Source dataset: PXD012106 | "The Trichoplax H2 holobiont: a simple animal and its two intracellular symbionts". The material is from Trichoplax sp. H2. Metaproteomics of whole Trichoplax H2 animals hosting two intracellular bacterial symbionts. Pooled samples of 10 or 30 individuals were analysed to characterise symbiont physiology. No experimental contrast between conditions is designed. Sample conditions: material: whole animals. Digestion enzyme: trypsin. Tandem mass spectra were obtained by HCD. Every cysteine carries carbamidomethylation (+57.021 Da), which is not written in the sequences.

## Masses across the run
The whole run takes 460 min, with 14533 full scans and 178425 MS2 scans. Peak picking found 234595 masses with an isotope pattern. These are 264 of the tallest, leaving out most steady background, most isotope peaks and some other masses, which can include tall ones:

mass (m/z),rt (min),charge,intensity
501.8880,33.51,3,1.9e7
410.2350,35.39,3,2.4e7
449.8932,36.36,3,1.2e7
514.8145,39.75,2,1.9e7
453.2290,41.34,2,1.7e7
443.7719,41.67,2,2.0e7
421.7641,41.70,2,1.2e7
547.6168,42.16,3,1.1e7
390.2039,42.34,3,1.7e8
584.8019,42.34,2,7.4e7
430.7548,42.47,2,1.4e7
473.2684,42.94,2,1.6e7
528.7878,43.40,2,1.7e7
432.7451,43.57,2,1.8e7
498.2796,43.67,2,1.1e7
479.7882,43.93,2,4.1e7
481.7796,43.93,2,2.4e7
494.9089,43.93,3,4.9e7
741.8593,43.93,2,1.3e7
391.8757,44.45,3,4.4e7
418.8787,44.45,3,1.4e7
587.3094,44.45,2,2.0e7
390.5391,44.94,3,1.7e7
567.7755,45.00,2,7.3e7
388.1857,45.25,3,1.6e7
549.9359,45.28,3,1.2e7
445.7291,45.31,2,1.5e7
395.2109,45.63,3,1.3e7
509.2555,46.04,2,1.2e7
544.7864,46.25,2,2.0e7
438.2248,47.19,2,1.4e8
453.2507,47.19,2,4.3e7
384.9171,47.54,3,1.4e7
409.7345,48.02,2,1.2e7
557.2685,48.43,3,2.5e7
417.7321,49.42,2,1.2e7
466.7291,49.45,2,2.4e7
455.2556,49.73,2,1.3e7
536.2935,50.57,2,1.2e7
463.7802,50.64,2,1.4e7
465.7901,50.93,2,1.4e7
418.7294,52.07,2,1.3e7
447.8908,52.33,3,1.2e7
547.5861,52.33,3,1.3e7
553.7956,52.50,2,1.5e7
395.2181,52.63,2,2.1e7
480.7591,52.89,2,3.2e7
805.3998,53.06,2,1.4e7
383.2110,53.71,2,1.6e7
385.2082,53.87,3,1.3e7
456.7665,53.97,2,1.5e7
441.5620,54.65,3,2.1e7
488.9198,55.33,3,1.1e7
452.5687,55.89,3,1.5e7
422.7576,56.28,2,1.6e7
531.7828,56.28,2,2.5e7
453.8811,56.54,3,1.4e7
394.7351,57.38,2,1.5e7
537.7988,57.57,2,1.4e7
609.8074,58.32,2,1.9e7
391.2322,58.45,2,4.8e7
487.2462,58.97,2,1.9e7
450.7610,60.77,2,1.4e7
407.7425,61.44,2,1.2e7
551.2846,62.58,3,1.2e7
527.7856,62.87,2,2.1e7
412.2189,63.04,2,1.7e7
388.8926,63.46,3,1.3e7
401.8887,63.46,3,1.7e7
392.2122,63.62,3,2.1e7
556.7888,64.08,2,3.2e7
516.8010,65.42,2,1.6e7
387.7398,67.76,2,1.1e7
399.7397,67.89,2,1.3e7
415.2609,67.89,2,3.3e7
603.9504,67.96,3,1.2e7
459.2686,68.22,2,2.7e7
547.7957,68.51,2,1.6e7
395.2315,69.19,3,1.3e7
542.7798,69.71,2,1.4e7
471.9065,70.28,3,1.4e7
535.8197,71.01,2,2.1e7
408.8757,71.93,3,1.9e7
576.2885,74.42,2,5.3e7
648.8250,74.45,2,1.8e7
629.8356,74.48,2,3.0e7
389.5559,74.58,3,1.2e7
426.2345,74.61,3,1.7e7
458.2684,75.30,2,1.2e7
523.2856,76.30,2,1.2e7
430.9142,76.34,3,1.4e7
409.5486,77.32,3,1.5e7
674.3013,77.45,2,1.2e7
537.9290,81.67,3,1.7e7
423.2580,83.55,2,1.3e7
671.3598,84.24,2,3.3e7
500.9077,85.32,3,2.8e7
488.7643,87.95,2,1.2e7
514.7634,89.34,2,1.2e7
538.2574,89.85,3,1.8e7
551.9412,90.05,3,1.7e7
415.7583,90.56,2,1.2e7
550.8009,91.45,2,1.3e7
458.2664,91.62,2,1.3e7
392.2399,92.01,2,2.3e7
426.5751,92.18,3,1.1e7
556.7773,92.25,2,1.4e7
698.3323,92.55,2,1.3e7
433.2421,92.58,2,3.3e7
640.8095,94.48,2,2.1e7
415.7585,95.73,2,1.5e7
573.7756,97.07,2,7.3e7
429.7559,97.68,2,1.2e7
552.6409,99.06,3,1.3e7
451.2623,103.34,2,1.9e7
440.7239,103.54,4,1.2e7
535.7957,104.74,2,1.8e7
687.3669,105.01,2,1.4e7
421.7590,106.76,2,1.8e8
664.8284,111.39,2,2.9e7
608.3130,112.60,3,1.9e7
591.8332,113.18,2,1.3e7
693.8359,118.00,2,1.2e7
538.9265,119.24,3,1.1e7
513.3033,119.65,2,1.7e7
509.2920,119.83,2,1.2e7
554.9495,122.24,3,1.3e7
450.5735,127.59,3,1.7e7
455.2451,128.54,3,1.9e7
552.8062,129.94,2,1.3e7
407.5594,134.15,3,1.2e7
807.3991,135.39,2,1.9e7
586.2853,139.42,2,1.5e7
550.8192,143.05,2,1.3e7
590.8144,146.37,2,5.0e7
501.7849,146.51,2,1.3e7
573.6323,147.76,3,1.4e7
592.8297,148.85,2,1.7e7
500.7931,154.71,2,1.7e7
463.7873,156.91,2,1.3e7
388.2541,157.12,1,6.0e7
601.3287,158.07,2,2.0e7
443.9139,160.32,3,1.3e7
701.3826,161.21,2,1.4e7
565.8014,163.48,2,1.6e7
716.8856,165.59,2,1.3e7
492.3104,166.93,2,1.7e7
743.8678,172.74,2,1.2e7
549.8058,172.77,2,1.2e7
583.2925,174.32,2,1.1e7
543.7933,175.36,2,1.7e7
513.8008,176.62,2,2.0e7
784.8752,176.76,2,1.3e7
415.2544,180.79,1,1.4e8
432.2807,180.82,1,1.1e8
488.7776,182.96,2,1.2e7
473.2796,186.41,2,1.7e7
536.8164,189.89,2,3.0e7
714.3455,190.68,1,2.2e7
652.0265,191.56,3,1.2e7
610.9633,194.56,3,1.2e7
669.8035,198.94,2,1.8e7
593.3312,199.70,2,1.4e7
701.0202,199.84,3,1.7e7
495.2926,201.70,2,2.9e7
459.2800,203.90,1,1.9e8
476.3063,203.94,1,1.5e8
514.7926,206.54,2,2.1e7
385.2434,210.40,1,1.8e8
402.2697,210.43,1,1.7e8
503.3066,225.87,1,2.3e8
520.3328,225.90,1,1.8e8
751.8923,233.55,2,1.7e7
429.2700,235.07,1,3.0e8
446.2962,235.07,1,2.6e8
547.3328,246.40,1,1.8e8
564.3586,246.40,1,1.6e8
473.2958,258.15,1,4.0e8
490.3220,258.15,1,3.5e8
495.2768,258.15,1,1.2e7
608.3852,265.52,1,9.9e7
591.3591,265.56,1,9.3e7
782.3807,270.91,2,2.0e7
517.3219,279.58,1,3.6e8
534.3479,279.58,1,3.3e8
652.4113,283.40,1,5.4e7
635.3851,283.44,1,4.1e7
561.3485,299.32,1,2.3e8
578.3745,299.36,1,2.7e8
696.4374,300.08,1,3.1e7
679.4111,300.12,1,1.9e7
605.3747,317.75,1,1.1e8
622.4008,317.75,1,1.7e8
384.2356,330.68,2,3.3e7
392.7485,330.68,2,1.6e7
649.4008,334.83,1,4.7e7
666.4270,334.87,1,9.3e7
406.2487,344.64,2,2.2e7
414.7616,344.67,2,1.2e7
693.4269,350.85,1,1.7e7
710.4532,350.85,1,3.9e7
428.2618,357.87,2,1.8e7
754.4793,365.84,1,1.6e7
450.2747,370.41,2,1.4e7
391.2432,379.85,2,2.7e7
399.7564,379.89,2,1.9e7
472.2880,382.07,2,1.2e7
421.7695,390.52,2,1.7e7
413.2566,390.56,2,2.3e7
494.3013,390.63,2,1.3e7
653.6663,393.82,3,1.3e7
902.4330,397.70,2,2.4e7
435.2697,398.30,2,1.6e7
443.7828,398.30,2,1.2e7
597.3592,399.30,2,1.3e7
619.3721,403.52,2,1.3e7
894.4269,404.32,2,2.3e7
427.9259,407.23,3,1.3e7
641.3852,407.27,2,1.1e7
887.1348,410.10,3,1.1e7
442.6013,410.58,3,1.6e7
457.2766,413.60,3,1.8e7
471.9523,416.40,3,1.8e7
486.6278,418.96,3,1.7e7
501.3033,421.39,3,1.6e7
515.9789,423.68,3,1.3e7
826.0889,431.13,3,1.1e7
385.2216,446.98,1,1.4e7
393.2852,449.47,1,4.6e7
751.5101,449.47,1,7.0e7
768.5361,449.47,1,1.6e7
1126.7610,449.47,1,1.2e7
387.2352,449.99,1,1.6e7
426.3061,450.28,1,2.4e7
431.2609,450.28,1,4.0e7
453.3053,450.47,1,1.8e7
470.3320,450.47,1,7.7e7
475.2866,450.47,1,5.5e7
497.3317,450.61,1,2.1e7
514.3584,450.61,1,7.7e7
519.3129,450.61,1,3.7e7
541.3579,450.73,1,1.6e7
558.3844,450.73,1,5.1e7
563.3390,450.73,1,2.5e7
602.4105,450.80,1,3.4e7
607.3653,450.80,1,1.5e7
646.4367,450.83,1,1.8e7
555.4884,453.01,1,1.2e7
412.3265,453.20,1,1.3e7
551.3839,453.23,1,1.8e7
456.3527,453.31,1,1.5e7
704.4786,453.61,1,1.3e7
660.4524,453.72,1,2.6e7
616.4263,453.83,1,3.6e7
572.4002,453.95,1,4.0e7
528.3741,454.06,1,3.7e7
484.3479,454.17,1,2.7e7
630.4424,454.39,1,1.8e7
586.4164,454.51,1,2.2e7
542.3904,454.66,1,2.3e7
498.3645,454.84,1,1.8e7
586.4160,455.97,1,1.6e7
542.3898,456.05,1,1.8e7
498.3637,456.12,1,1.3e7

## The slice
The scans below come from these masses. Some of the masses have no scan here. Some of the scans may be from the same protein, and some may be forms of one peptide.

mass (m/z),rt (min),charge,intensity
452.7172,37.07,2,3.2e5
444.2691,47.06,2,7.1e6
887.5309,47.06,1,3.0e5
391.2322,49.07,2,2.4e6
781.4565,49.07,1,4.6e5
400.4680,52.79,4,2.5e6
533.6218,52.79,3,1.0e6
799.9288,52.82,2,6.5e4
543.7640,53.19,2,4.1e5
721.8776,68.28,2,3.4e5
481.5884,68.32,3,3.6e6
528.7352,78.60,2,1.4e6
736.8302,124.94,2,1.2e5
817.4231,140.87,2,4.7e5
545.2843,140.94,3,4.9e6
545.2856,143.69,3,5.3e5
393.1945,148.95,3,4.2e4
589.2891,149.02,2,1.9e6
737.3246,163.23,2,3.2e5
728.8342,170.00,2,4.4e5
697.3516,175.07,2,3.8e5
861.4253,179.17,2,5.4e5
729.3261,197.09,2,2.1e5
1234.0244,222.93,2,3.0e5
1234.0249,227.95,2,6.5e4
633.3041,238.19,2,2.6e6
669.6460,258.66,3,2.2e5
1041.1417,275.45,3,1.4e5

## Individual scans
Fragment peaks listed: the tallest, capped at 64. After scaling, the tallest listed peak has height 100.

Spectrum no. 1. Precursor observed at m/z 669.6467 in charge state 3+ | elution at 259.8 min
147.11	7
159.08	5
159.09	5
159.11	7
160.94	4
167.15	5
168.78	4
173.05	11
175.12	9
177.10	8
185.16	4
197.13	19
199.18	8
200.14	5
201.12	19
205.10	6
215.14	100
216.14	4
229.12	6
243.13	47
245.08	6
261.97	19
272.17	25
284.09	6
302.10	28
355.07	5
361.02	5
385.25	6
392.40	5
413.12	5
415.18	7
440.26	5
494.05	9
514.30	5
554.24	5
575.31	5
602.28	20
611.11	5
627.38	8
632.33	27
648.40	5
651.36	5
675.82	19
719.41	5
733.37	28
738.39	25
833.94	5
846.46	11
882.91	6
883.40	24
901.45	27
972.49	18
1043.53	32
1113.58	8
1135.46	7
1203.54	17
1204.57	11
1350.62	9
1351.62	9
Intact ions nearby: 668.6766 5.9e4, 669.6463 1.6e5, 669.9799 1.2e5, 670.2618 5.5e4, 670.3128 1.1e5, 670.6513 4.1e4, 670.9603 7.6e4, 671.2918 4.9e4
Assignment: LEGDEIFCAAYSHELPR [99%]
Source protein: Large ribosomal subunit protein uL18 (TRIADDRAFT_37180, B3RNF8, Trichoplax adhaerens)
Fragment ions:
173.05  internal GD
175.12  y1
215.14  a2
216.14  a2 iso1
243.13  b2
245.08  internal DE
272.17  y2
284.09  internal EGD-18
302.10  internal EGD
385.25  y3
415.18  b4
514.30  y4
602.28  y10^2
651.36  y5
675.82  y11^2
738.39  y6
882.91  y15^2
901.45  y7
972.49  y8
1043.53  y9
1203.54  y10
1350.62  y11
1351.62  y11 iso1

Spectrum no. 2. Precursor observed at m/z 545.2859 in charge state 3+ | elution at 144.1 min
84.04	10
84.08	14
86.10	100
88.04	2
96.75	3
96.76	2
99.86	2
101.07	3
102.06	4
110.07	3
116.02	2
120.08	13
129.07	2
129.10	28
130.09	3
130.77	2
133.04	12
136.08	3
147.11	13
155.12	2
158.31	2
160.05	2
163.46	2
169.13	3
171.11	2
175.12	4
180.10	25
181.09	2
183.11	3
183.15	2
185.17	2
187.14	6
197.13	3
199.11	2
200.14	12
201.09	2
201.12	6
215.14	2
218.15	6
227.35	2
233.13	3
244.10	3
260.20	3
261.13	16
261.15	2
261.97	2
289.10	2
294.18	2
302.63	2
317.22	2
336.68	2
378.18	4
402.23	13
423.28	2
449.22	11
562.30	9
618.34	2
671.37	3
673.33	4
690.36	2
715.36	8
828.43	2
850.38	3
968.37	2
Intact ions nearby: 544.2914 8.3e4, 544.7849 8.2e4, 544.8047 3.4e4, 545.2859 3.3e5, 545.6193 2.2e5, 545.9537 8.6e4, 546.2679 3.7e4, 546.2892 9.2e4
Assignment: LTNKDVICQIACAK [99%]
Source protein: Large ribosomal subunit protein uL18 (TRIADDRAFT_37180, B3RNF8, Trichoplax adhaerens)
Fragment ions:
84.04  imm(Q-17)
84.08  imm(K-17)
86.10  imm(L/I)
88.04  imm(D)
101.07  imm(Q)
129.10  y1-18
130.09  y1-17
133.04  imm(C(cam))
147.11  y1
187.14  a2
197.13  b2-18
200.14  y2-18
201.12  y2-17
215.14  b2
218.15  y2
289.10  internal CQ
378.18  y3
449.22  y4
562.30  y5
671.37  b6
673.33  y6-17
690.36  y6
850.38  y7

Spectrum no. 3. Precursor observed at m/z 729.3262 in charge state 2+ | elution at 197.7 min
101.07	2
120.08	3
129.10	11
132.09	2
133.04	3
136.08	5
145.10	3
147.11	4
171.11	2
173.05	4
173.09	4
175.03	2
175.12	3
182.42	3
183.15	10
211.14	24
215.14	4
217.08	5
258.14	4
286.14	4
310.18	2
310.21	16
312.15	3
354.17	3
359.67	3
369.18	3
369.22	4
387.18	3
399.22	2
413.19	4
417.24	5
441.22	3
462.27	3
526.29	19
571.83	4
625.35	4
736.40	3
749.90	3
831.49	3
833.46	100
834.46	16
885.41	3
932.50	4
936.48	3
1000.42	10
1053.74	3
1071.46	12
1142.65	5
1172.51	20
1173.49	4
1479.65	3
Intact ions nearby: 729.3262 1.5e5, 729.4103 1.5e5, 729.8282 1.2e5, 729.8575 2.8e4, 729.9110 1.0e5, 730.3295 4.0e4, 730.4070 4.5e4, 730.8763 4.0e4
Assignment: N(deam)GITADSVEEMYK [95%]
Source protein: Large ribosomal subunit protein uL18 (TRIADDRAFT_37180, B3RNF8, Trichoplax adhaerens)
Fragment ions:
129.10  y1-18
136.08  imm(Y)
147.11  y1
173.05  b2
258.14  a3
286.14  b3
310.18  y2
369.18  b4-18
387.18  b4
441.22  y3
885.41  y7
1000.42  y8
1071.46  y9
1172.51  y10

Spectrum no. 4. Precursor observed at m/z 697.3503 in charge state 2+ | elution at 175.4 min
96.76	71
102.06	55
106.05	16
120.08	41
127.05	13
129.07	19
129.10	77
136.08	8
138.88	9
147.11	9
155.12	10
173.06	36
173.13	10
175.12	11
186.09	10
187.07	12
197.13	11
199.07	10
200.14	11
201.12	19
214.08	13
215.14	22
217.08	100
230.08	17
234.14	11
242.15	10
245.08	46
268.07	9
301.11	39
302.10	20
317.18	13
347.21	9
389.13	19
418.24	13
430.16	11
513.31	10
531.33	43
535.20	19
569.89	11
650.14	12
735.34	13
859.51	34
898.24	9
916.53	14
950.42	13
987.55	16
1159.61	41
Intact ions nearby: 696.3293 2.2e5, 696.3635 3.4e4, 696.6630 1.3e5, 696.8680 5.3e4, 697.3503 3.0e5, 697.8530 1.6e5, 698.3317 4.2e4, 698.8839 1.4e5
Assignment: KAAFLQSLGAGDES [99%]
Source protein: Large ribosomal subunit protein uL18 (TRIADDRAFT_37180, B3RNF8, Trichoplax adhaerens)
Fragment ions:
102.06  imm(E)
106.05  y1
120.08  imm(F)
186.09  internal GAG
200.14  b2
217.08  y2-18
242.15  internal LGA
301.11  internal GAGD
302.10  internal GDE
389.13  y4-18
418.24  b4
513.31  b5-18
531.33  b5
535.20  y6
859.51  b8
916.53  b9
987.55  b10
1159.61  b12

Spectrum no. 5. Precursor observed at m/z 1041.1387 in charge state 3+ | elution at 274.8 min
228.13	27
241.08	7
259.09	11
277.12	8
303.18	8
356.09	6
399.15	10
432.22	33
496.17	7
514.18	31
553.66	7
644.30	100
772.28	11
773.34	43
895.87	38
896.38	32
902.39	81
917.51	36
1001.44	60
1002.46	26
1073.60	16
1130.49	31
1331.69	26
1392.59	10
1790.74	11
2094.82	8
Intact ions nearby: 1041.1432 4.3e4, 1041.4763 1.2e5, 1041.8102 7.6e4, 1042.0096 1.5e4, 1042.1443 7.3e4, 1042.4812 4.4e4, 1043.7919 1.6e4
Assignment: LNLADKYVGVEEPDGEDFEVEEPDEGAR [90%]
Source protein: Large ribosomal subunit protein uL18 (TRIADDRAFT_37180, B3RNF8, Trichoplax adhaerens)
Fragment ions:
228.13  b2
241.08  internal EE-18
259.09  internal EE
277.12  internal FE
303.18  y3
399.15  internal EPDG
432.22  y4
514.18  internal PDGED
644.30  y6
773.34  y7
895.87  y16^2
902.39  y8
917.51  b8
1001.44  y9
1073.60  b10
1130.49  y10
1331.69  b12
1392.59  y12
1790.74  y16

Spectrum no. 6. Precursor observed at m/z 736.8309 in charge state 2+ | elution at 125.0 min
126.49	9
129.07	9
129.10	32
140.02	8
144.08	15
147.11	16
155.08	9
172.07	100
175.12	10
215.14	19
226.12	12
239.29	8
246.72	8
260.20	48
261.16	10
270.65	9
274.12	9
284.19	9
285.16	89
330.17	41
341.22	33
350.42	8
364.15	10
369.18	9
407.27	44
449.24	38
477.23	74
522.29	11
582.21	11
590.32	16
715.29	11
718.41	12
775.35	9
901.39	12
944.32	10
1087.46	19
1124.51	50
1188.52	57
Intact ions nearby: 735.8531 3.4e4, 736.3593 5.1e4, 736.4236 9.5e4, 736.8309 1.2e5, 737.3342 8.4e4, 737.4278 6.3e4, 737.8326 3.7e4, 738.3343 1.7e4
Assignment: NGITADSVEEM(ox)YK [99%]
Source protein: Large ribosomal subunit protein uL18 (TRIADDRAFT_37180, B3RNF8, Trichoplax adhaerens)
Fragment ions:
129.10  y1-18
144.08  a2
147.11  y1
172.07  b2
285.16  b3
369.18  b4-17
715.29  y5
901.39  y7
1087.46  y9
1124.51  y10-64

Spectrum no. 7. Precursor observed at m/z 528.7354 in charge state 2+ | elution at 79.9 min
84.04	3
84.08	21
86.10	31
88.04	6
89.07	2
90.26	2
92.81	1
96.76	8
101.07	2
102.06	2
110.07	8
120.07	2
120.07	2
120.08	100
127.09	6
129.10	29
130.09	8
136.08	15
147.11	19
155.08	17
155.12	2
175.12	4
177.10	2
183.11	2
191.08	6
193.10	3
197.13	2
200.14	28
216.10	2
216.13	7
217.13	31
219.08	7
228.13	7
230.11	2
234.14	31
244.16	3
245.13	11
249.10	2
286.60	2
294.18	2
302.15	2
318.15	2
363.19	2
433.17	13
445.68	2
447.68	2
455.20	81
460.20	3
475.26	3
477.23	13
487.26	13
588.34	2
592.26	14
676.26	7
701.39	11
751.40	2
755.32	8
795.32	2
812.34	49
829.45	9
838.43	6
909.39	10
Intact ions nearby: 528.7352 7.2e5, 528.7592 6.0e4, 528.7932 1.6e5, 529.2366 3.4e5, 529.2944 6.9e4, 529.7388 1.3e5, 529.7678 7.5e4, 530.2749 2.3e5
Assignment: FPGYDNESK [99%]
Source protein: Large ribosomal subunit protein uL18 (TRIADDRAFT_37180, B3RNF8, Trichoplax adhaerens)
Fragment ions:
84.04  imm(E-18)
84.08  imm(K-17)
88.04  imm(D)
102.06  imm(E)
120.08  imm(F)
127.09  internal PG-28
129.10  y1-18
130.09  y1-17
136.08  imm(Y)
147.11  y1
155.08  internal PG
216.13  y2-18
217.13  a2
230.11  y4-18^2
234.14  y2
245.13  b2
302.15  b3
318.15  internal PGY
363.19  y3
433.17  internal PGYD
455.20  y8^2
460.20  y4-17
477.23  y4
592.26  y5
676.26  internal PGYDNE
755.32  y6
795.32  y7-17
812.34  y7
909.39  y8

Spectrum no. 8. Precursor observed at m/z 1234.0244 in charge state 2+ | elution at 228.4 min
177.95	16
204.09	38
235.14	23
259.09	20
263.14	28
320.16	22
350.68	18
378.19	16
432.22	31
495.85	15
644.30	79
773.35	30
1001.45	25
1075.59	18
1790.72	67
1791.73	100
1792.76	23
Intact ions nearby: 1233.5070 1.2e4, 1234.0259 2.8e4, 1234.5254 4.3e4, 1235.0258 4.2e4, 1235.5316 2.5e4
Compared with scan 5, this peptide measures about 654.36 Da lighter. Recurring here: that scan's y4, y6, y7, y9 and y16.
Assignment: YVGVEEPDGEDFEVEEPDEGAR [90%]
Source protein: Large ribosomal subunit protein uL18 (TRIADDRAFT_37180, B3RNF8, Trichoplax adhaerens)
Fragment ions:
235.14  a2
259.09  internal EE
263.14  b2
320.16  b3
432.22  y4
644.30  y6
773.35  y7
1001.45  y9
1790.72  y16
1791.73  y16 iso1

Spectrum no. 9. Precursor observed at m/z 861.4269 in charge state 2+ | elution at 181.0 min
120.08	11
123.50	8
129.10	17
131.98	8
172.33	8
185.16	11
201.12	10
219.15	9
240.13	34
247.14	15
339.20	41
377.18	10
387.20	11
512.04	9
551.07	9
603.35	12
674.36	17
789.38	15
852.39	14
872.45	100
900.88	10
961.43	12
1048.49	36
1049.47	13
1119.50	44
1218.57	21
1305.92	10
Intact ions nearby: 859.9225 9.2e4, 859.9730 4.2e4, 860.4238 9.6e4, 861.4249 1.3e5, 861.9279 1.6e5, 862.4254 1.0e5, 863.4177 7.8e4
Assignment: no reliable match

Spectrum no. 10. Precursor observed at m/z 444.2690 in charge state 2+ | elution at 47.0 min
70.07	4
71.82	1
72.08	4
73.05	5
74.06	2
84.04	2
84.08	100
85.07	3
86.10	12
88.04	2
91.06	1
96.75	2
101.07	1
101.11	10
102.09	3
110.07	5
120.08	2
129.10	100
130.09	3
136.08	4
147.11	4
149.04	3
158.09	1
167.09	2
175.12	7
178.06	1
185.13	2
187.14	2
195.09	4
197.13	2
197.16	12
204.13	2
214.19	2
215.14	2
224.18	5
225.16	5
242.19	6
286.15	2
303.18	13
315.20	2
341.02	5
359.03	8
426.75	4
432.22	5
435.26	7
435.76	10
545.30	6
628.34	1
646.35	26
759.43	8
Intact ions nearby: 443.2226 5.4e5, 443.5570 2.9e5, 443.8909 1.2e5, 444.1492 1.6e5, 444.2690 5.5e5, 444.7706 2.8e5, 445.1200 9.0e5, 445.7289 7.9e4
Assignment: KLTLEQR [99%]
Source protein: Large ribosomal subunit protein uL18 (TRIADDRAFT_37180, B3RNF8, Trichoplax adhaerens)
Fragment ions:
74.06  imm(T)
84.04  imm(E-18)
84.08  imm(K-17)
86.10  imm(L/I)
101.07  imm(Q)
101.11  a1
158.09  y1-17
175.12  y1
214.19  a2
224.18  b2-18
225.16  b2-17
242.19  b2
286.15  y2-17
303.18  y2
432.22  y3
435.26  precursor-18^2
435.76  precursor-17^2
545.30  y4
628.34  y5-18
646.35  y5
759.43  y6

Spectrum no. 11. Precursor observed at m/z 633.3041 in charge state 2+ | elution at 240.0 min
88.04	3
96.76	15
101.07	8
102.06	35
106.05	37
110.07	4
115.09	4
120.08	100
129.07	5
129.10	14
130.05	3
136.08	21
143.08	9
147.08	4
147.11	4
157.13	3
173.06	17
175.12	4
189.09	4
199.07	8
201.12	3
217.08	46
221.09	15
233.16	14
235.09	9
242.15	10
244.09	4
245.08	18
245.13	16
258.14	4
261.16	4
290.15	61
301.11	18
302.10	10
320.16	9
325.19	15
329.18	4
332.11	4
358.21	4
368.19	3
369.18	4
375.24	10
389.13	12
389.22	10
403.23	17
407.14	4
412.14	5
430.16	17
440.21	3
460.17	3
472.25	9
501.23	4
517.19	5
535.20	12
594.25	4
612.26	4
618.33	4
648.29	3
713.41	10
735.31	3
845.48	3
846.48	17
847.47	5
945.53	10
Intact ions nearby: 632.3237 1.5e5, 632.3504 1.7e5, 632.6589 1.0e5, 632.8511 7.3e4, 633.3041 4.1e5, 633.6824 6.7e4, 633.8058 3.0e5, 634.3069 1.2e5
Against scan 4, the neutral mass is about 128.09 Da lighter. Recurring here: scan 4's y1 and y6. Shifted by that mass: that scan's b4 to 290.15 (b3 here), b5 to 403.23 (b4 here).
Assignment: AAFLQSLGAGDES [99%]
Source protein: Large ribosomal subunit protein uL18 (TRIADDRAFT_37180, B3RNF8, Trichoplax adhaerens)
Fragment ions:
88.04  y1-18
101.07  imm(Q)
102.06  imm(E)
106.05  y1
115.09  a2
120.08  imm(F)
129.07  internal GA
143.08  b2
173.06  internal GD
201.12  internal SL
217.08  y2-18
233.16  internal FL-28
235.09  y2
242.15  internal LQ
244.09  internal AGD
245.08  internal DE
258.14  internal SLG
261.16  internal FL
290.15  b3
301.11  internal GAGD
302.10  internal GDE
329.18  internal LQS
332.11  y3-18
375.24  a4
389.13  y4-18
389.22  internal FLQ
403.23  b4
407.14  y4
460.17  y5-18
517.19  y6-18
535.20  y6
618.33  b6
648.29  y7
735.31  y8

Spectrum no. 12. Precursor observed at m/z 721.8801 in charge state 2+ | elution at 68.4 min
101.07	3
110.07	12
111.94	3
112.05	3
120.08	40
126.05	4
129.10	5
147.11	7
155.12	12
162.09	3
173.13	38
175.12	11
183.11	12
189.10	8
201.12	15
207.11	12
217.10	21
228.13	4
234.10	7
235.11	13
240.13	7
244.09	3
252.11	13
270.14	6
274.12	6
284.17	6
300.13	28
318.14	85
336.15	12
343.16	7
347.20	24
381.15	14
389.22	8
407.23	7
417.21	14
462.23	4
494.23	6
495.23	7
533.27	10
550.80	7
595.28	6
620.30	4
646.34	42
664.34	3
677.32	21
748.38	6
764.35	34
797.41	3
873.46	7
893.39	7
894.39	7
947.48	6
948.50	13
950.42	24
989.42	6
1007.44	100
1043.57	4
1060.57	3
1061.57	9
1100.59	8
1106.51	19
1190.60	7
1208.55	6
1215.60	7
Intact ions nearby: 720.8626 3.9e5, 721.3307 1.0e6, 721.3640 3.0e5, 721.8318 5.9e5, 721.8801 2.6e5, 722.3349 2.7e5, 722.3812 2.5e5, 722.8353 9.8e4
Assignment: GAVDGGLNIPHQHK [90%]
Source protein: Large ribosomal subunit protein uL18 (TRIADDRAFT_37180, B3RNF8, Trichoplax adhaerens)
Fragment ions:
101.07  a2
110.07  imm(H)
129.10  y1-18
147.11  y1
228.13  b3
284.17  y2
343.16  b4
550.80  y10^2
646.34  y5
797.41  b9
873.46  y7
1043.57  y9
1100.59  y10
Apparently also in the isolation window: FSTVGGESGSADTAR/2 at m/z 721.33, with y1 175.12, b2 235.11, b3 336.15, y3 347.20, y4 462.23, y5 533.27, y6 620.30, y7 677.32, y8 764.35, y9 893.39, y10 950.42, y11 1007.44

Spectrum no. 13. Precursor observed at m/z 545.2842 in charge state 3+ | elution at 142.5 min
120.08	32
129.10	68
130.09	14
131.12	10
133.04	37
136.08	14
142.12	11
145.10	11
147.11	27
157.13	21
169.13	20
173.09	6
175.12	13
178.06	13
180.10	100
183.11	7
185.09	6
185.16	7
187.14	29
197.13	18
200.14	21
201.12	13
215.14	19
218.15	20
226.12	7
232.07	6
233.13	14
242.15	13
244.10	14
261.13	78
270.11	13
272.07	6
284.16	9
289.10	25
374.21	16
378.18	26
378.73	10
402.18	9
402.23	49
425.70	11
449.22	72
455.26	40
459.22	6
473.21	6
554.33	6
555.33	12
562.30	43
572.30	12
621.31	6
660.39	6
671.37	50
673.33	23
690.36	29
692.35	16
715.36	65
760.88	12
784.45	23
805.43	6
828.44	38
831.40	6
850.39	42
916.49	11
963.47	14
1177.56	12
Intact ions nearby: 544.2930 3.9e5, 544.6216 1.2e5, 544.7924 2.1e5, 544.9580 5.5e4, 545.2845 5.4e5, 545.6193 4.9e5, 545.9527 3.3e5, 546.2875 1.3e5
Same precursor as scan 2, but 2 min earlier. Shared peaks include that scan's b6, y1, y2, y3, y4, y5, y6 and y7.
Assignment: LTNKDVICQIACAK [99%]
Source protein: Large ribosomal subunit protein uL18 (TRIADDRAFT_37180, B3RNF8, Trichoplax adhaerens)
Fragment ions:
129.10  y1-18
130.09  y1-17
133.04  imm(C(cam))
147.11  y1
187.14  a2
197.13  b2-18
200.14  y2-18
201.12  y2-17
215.14  b2
218.15  y2
378.18  y3
402.18  internal ICQ
425.70  y7^2
449.22  y4
459.22  internal TNKD
473.21  internal CQIA
562.30  y5
572.30  b5
671.37  b6
673.33  y6-17
690.36  y6
760.88  y13^2
784.45  b7
850.39  y7
963.47  y8
1177.56  y10

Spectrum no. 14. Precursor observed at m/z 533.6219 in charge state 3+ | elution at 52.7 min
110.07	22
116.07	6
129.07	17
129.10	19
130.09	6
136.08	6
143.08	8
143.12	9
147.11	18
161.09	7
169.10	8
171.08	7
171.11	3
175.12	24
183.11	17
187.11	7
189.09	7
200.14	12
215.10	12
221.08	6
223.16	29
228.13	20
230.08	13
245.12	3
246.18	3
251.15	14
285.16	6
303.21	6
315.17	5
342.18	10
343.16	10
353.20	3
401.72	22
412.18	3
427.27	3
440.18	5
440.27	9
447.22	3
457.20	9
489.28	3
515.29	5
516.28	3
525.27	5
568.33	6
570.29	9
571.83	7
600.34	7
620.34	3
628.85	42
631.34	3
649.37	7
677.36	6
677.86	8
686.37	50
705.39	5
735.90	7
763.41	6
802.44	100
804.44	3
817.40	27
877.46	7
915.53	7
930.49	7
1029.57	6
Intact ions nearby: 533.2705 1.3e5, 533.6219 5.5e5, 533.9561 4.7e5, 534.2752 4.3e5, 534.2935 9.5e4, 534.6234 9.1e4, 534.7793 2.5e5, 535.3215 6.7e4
Against scan 12, this peptide measures about 156.10 Da heavier. The peaks in common include scan 12's b3 and b4. Moved by the same mass, divided by the ion's charge: that scan's y1 to 303.21 (y2 here), y2 to 440.27 (y3 here), y5 to 802.44 (y6 here), y7 to 1029.57 (y8 here), y10^2 to 628.85 (y11^2 here).
Assignment: GAVDGGLNIPHQHKR [99%]
Source protein: Large ribosomal subunit protein uL18 (TRIADDRAFT_37180, B3RNF8, Trichoplax adhaerens)
Fragment ions:
110.07  imm(H)
129.07  b2
143.12  internal AV-28
171.11  internal AV
175.12  y1
187.11  internal VD-28
200.14  a3
215.10  internal VD
228.13  b3
230.08  internal DGG
285.16  internal GLN
303.21  y2
315.17  a4
342.18  internal GGLN
343.16  b4
353.20  y5^2
401.72  y6^2
440.27  y3
457.20  b6
515.29  y8^2
568.33  y4
570.29  b7
571.83  y9^2
600.34  y10^2
620.34  y11-17^2
628.85  y11^2
677.36  y12-18^2
677.86  y12-17^2
686.37  y12^2
705.39  y5
735.90  y13^2
802.44  y6
915.53  y7
1029.57  y8
Apparently also in the isolation window: HIADLAGNEK/2 at m/z 534.28, with y1 147.11, b2 251.15, y4 447.22, y6 631.34, y8 817.40, y9 930.49

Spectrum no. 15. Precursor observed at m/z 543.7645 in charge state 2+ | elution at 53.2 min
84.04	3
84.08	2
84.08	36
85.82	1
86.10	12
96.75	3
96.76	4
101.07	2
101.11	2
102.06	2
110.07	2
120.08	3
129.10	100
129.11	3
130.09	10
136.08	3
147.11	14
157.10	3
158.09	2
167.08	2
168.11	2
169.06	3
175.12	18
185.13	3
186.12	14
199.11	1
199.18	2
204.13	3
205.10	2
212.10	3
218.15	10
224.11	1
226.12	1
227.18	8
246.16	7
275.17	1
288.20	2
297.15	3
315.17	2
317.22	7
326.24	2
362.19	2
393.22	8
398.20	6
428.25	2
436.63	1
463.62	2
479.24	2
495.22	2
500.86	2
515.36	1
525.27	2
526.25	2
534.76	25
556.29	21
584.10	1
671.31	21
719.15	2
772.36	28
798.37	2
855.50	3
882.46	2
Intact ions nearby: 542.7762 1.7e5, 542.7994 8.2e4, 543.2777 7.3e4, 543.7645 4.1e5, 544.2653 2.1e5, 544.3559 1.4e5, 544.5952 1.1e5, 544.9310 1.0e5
Assignment: EGKTDYFAR [99%]
Source protein: Large ribosomal subunit protein uL18 (TRIADDRAFT_37180, B3RNF8, Trichoplax adhaerens)
Fragment ions:
84.04  imm(E-18)
84.08  imm(K-17)
101.11  imm(K)
102.06  a1
120.08  imm(F)
129.11  imm(R)
136.08  imm(Y)
158.09  y1-17
169.06  b2-18
175.12  y1
246.16  y2
297.15  b3-18
315.17  b3
393.22  y3
398.20  b4-18
479.24  y8^2
534.76  precursor-18^2
556.29  y4
671.31  y5
772.36  y6

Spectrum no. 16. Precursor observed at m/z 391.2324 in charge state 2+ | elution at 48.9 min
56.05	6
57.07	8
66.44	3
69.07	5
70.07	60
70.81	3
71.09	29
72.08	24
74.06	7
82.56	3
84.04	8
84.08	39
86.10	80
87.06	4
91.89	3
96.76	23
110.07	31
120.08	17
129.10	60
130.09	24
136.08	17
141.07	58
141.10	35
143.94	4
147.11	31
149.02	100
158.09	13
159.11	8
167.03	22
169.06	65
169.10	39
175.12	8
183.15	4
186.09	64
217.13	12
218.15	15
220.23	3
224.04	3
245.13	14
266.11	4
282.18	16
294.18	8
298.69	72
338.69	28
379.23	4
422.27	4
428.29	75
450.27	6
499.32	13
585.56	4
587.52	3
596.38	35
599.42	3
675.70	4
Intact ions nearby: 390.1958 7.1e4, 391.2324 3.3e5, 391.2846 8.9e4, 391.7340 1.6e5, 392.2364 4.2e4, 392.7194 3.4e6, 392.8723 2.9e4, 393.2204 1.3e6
Assignment: ANPAPLAK [99%]
Source protein: Large ribosomal subunit protein uL18 (TRIADDRAFT_37180, B3RNF8, Trichoplax adhaerens)
Fragment ions:
70.07  imm(P)
84.08  imm(K-17)
86.10  imm(L/I)
87.06  imm(N)
129.10  y1-18
130.09  y1-17
141.10  internal PA-28
147.11  y1
158.09  a2
169.06  b2-17
169.10  internal PA
186.09  b2
218.15  y2
266.11  b3-17
282.18  internal APL
298.69  y6^2
379.23  internal PAPL
428.29  y4
450.27  internal PAPLA
499.32  y5
596.38  y6

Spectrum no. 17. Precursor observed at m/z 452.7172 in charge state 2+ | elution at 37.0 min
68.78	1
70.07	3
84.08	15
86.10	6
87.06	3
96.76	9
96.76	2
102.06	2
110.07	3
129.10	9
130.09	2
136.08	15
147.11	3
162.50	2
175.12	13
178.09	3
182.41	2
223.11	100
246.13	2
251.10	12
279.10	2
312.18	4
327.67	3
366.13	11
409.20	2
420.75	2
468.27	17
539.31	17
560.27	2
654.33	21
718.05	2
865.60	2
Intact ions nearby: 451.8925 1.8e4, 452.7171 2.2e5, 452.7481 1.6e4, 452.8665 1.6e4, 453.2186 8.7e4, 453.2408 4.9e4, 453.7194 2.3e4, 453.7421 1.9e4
Assignment: SYDAGVHR [99%]
Source protein: Large ribosomal subunit protein uL18 (TRIADDRAFT_37180, B3RNF8, Trichoplax adhaerens)
Fragment ions:
110.07  imm(H)
136.08  imm(Y)
175.12  y1
223.11  a2
251.10  b2
279.10  internal YD
312.18  y2
327.67  y6^2
366.13  b3
409.20  y7^2
468.27  y4
539.31  y5
654.33  y6

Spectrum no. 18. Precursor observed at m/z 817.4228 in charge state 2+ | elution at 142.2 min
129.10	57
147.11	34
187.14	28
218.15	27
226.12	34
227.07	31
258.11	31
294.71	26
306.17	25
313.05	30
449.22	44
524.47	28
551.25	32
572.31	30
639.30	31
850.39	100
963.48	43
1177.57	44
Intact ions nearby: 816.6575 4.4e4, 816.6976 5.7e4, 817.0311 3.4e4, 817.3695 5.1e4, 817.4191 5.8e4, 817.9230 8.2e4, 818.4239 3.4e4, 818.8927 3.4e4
The same neutral mass as scan 13, at another charge and at about the same time. The peaks in common include that scan's b5, y1, y2, y4, y7, y8 and y10.
Assignment: LTNKDVICQIACAK [99%]
Source protein: Large ribosomal subunit protein uL18 (TRIADDRAFT_37180, B3RNF8, Trichoplax adhaerens)
Fragment ions:
129.10  y1-18
147.11  y1
187.14  a2
218.15  y2
449.22  y4
572.31  b5
850.39  y7
963.48  y8
1177.57  y10

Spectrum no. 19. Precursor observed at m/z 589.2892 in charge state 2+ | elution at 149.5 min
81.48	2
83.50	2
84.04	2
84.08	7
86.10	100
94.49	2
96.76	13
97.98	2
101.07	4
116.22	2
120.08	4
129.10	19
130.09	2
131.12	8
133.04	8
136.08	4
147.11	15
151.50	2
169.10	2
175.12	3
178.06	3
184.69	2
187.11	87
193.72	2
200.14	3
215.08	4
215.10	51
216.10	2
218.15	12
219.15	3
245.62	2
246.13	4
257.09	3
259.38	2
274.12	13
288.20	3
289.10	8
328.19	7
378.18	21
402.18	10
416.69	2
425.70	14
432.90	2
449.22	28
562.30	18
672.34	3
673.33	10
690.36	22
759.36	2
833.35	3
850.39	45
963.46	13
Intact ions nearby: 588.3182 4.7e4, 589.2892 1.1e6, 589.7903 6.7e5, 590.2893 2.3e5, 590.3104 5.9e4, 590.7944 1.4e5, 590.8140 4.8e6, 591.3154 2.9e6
Against scan 13, this peptide measures about 456.27 Da lighter. Recurring here: that scan's y2, y3, y4, y5, y6, y7, y7^2 and y8. Shifted by that mass: that scan's b6 to 215.10 (b2 here), b7 to 328.19 (b3 here).
Assignment: DVICQIACAK [99%]
Source protein: Large ribosomal subunit protein uL18 (TRIADDRAFT_37180, B3RNF8, Trichoplax adhaerens)
Fragment ions:
84.04  imm(Q-17)
84.08  imm(K-17)
86.10  imm(L/I)
101.07  imm(Q)
129.10  y1-18
130.09  y1-17
133.04  imm(C(cam))
147.11  y1
187.11  a2
200.14  y2-18
215.10  b2
218.15  y2
246.13  internal IC-28
274.12  internal IC
289.10  internal CQ
328.19  b3
378.18  y3
402.18  internal ICQ
425.70  y7^2
449.22  y4
562.30  y5
673.33  y6-17
690.36  y6
833.35  y7-17
850.39  y7
963.46  y8

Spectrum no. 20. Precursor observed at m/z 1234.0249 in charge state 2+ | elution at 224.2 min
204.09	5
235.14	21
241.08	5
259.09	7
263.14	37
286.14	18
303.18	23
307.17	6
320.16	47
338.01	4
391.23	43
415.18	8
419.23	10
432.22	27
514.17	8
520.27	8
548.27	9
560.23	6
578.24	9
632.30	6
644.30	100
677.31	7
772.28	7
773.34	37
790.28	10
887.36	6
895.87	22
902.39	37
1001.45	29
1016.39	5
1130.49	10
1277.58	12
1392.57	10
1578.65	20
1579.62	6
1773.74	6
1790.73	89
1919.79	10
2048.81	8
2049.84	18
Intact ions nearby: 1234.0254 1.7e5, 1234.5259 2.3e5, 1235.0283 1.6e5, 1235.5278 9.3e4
Same precursor as scan 8, but 4 min earlier. The peaks in common include scan 8's b2, b3, y4, y6, y7, y9 and y16.
Assignment: YVGVEEPDGEDFEVEEPDEGAR [99%]
Source protein: Large ribosomal subunit protein uL18 (TRIADDRAFT_37180, B3RNF8, Trichoplax adhaerens)
Fragment ions:
235.14  a2
241.08  internal EE-18
259.09  internal EE
263.14  b2
286.14  internal GVE
303.18  y3
320.16  b3
391.23  a4
415.18  internal GVEE
419.23  b4
432.22  y4
514.17  internal PDGED
548.27  b5
644.30  y6
677.31  b6
773.34  y7
887.36  y16-17^2
895.87  y16^2
902.39  y8
1001.45  y9
1016.39  y18-17^2
1130.49  y10
1277.58  y11
1392.57  y12
1578.65  y14
1790.73  y16
1919.79  y17
2048.81  y18

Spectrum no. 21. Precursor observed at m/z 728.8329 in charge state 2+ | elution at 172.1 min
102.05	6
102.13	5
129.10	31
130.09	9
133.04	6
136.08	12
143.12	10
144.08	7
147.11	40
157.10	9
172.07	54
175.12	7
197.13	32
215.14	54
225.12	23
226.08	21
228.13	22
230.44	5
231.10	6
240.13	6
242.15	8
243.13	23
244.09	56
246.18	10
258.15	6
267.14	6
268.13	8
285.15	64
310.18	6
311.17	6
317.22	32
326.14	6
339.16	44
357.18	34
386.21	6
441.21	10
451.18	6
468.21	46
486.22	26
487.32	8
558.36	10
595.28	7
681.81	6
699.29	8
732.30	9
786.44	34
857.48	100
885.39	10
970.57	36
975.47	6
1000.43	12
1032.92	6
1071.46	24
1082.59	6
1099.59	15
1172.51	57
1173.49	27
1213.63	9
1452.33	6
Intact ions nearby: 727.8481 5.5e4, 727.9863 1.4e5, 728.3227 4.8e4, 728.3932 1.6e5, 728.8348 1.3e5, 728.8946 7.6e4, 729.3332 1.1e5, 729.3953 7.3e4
Against scan 3, the neutral mass is about 0.99 Da lighter. The peaks in common include that scan's y1, y2, y3, y7, y8, y9 and y10. Shifted by that mass: that scan's b2 to 172.07, b3 to 285.15.
Assignment: NGITADSVEEMYK [99%]
Source protein: Large ribosomal subunit protein uL18 (TRIADDRAFT_37180, B3RNF8, Trichoplax adhaerens)
Fragment ions:
102.05  imm(E)
129.10  y1-18
130.09  y1-17
136.08  imm(Y)
144.08  a2
147.11  y1
172.07  b2
267.14  b3-18
268.13  b3-17
285.15  b3
310.18  y2
386.21  b4
441.21  y3
699.29  y5
885.39  y7
1000.43  y8
1071.46  y9
1172.51  y10

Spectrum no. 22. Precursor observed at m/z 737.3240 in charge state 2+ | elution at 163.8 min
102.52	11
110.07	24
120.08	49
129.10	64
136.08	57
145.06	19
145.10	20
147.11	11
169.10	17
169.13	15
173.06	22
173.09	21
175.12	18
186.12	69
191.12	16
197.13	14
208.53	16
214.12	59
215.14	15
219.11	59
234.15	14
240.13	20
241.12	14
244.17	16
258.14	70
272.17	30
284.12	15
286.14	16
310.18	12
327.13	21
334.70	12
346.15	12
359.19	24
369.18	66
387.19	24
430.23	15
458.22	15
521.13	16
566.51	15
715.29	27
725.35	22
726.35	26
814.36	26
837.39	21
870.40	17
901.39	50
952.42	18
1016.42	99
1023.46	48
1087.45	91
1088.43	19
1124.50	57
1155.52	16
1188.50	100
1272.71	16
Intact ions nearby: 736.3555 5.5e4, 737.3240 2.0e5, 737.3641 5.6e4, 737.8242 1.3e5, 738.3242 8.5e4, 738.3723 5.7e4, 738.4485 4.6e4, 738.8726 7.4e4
Against scan 6, the neutral mass is about 0.99 Da heavier. Recurring here: that scan's y1, y5, y7 and y9. Shifted by that mass: scan 6's b2 to 173.06, b3 to 286.14.
Assignment: N(deam)GITADSVEEM(ox)YK [98%]
Source protein: Large ribosomal subunit protein uL18 (TRIADDRAFT_37180, B3RNF8, Trichoplax adhaerens)
Fragment ions:
129.10  y1-18
136.08  imm(Y)
145.06  a2
145.10  internal TA-28
147.11  y1
173.06  b2
173.09  internal TA
197.13  internal IT-18
215.14  internal IT
258.14  a3
286.14  b3
310.18  y2
359.19  a4
369.18  b4-18
387.19  b4
430.23  a5
458.22  b5
715.29  y5
814.36  y6
901.39  y7
952.42  y8-64
1016.42  y8
1023.46  y9-64
1087.45  y9
1188.50  y10

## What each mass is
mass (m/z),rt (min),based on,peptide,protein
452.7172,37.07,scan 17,SYDAGVHR,Large ribosomal subunit protein uL18 (B3RNF8)
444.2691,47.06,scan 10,KLTLEQR,Large ribosomal subunit protein uL18 (B3RNF8)
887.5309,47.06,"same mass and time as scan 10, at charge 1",KLTLEQR,Large ribosomal subunit protein uL18 (B3RNF8)
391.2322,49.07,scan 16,ANPAPLAK,Large ribosomal subunit protein uL18 (B3RNF8)
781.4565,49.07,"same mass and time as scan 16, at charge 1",ANPAPLAK,Large ribosomal subunit protein uL18 (B3RNF8)
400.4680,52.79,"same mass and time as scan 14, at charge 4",GAVDGGLNIPHQHKR,Large ribosomal subunit protein uL18 (B3RNF8)
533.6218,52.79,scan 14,GAVDGGLNIPHQHKR,Large ribosomal subunit protein uL18 (B3RNF8)
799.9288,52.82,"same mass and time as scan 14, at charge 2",GAVDGGLNIPHQHKR,Large ribosomal subunit protein uL18 (B3RNF8)
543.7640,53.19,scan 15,EGKTDYFAR,Large ribosomal subunit protein uL18 (B3RNF8)
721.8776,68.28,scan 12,GAVDGGLNIPHQHK,Large ribosomal subunit protein uL18 (B3RNF8)
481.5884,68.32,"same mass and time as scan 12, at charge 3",GAVDGGLNIPHQHK,Large ribosomal subunit protein uL18 (B3RNF8)
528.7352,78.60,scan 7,FPGYDNESK,Large ribosomal subunit protein uL18 (B3RNF8)
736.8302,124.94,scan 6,NGITADSVEEM(ox)YK,Large ribosomal subunit protein uL18 (B3RNF8)
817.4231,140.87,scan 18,LTNKDVICQIACAK,Large ribosomal subunit protein uL18 (B3RNF8)
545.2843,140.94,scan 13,LTNKDVICQIACAK,Large ribosomal subunit protein uL18 (B3RNF8)
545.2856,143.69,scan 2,LTNKDVICQIACAK,Large ribosomal subunit protein uL18 (B3RNF8)
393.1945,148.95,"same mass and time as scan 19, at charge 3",DVICQIACAK,Large ribosomal subunit protein uL18 (B3RNF8)
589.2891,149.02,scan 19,DVICQIACAK,Large ribosomal subunit protein uL18 (B3RNF8)
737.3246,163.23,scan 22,N(deam)GITADSVEEM(ox)YK,Large ribosomal subunit protein uL18 (B3RNF8)
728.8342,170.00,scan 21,NGITADSVEEMYK,Large ribosomal subunit protein uL18 (B3RNF8)
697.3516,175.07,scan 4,KAAFLQSLGAGDES,Large ribosomal subunit protein uL18 (B3RNF8)
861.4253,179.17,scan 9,unknown,-
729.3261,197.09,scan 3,N(deam)GITADSVEEMYK,Large ribosomal subunit protein uL18 (B3RNF8)
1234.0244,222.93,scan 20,YVGVEEPDGEDFEVEEPDEGAR,Large ribosomal subunit protein uL18 (B3RNF8)
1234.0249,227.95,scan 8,YVGVEEPDGEDFEVEEPDEGAR,Large ribosomal subunit protein uL18 (B3RNF8)
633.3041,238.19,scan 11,AAFLQSLGAGDES,Large ribosomal subunit protein uL18 (B3RNF8)
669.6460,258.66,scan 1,LEGDEIFCAAYSHELPR,Large ribosomal subunit protein uL18 (B3RNF8)
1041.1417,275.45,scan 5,LNLADKYVGVEEPDGEDFEVEEPDEGAR,Large ribosomal subunit protein uL18 (B3RNF8)

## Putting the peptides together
- Scans 1, 2, 3, 4, 5, 6, 7, 8, 10, 11, 12, 13, 14, 15, 16, 17, 18, 19, 20, 21 and 22: 15 peptides of Large ribosomal subunit protein uL18 (TRIADDRAFT_37180, B3RNF8, Trichoplax adhaerens). These scans cover residues 25-33, 55-85, 113-140, 165-196, 229-241, 249-256, 270-276 and 284-297 of its 297 residues.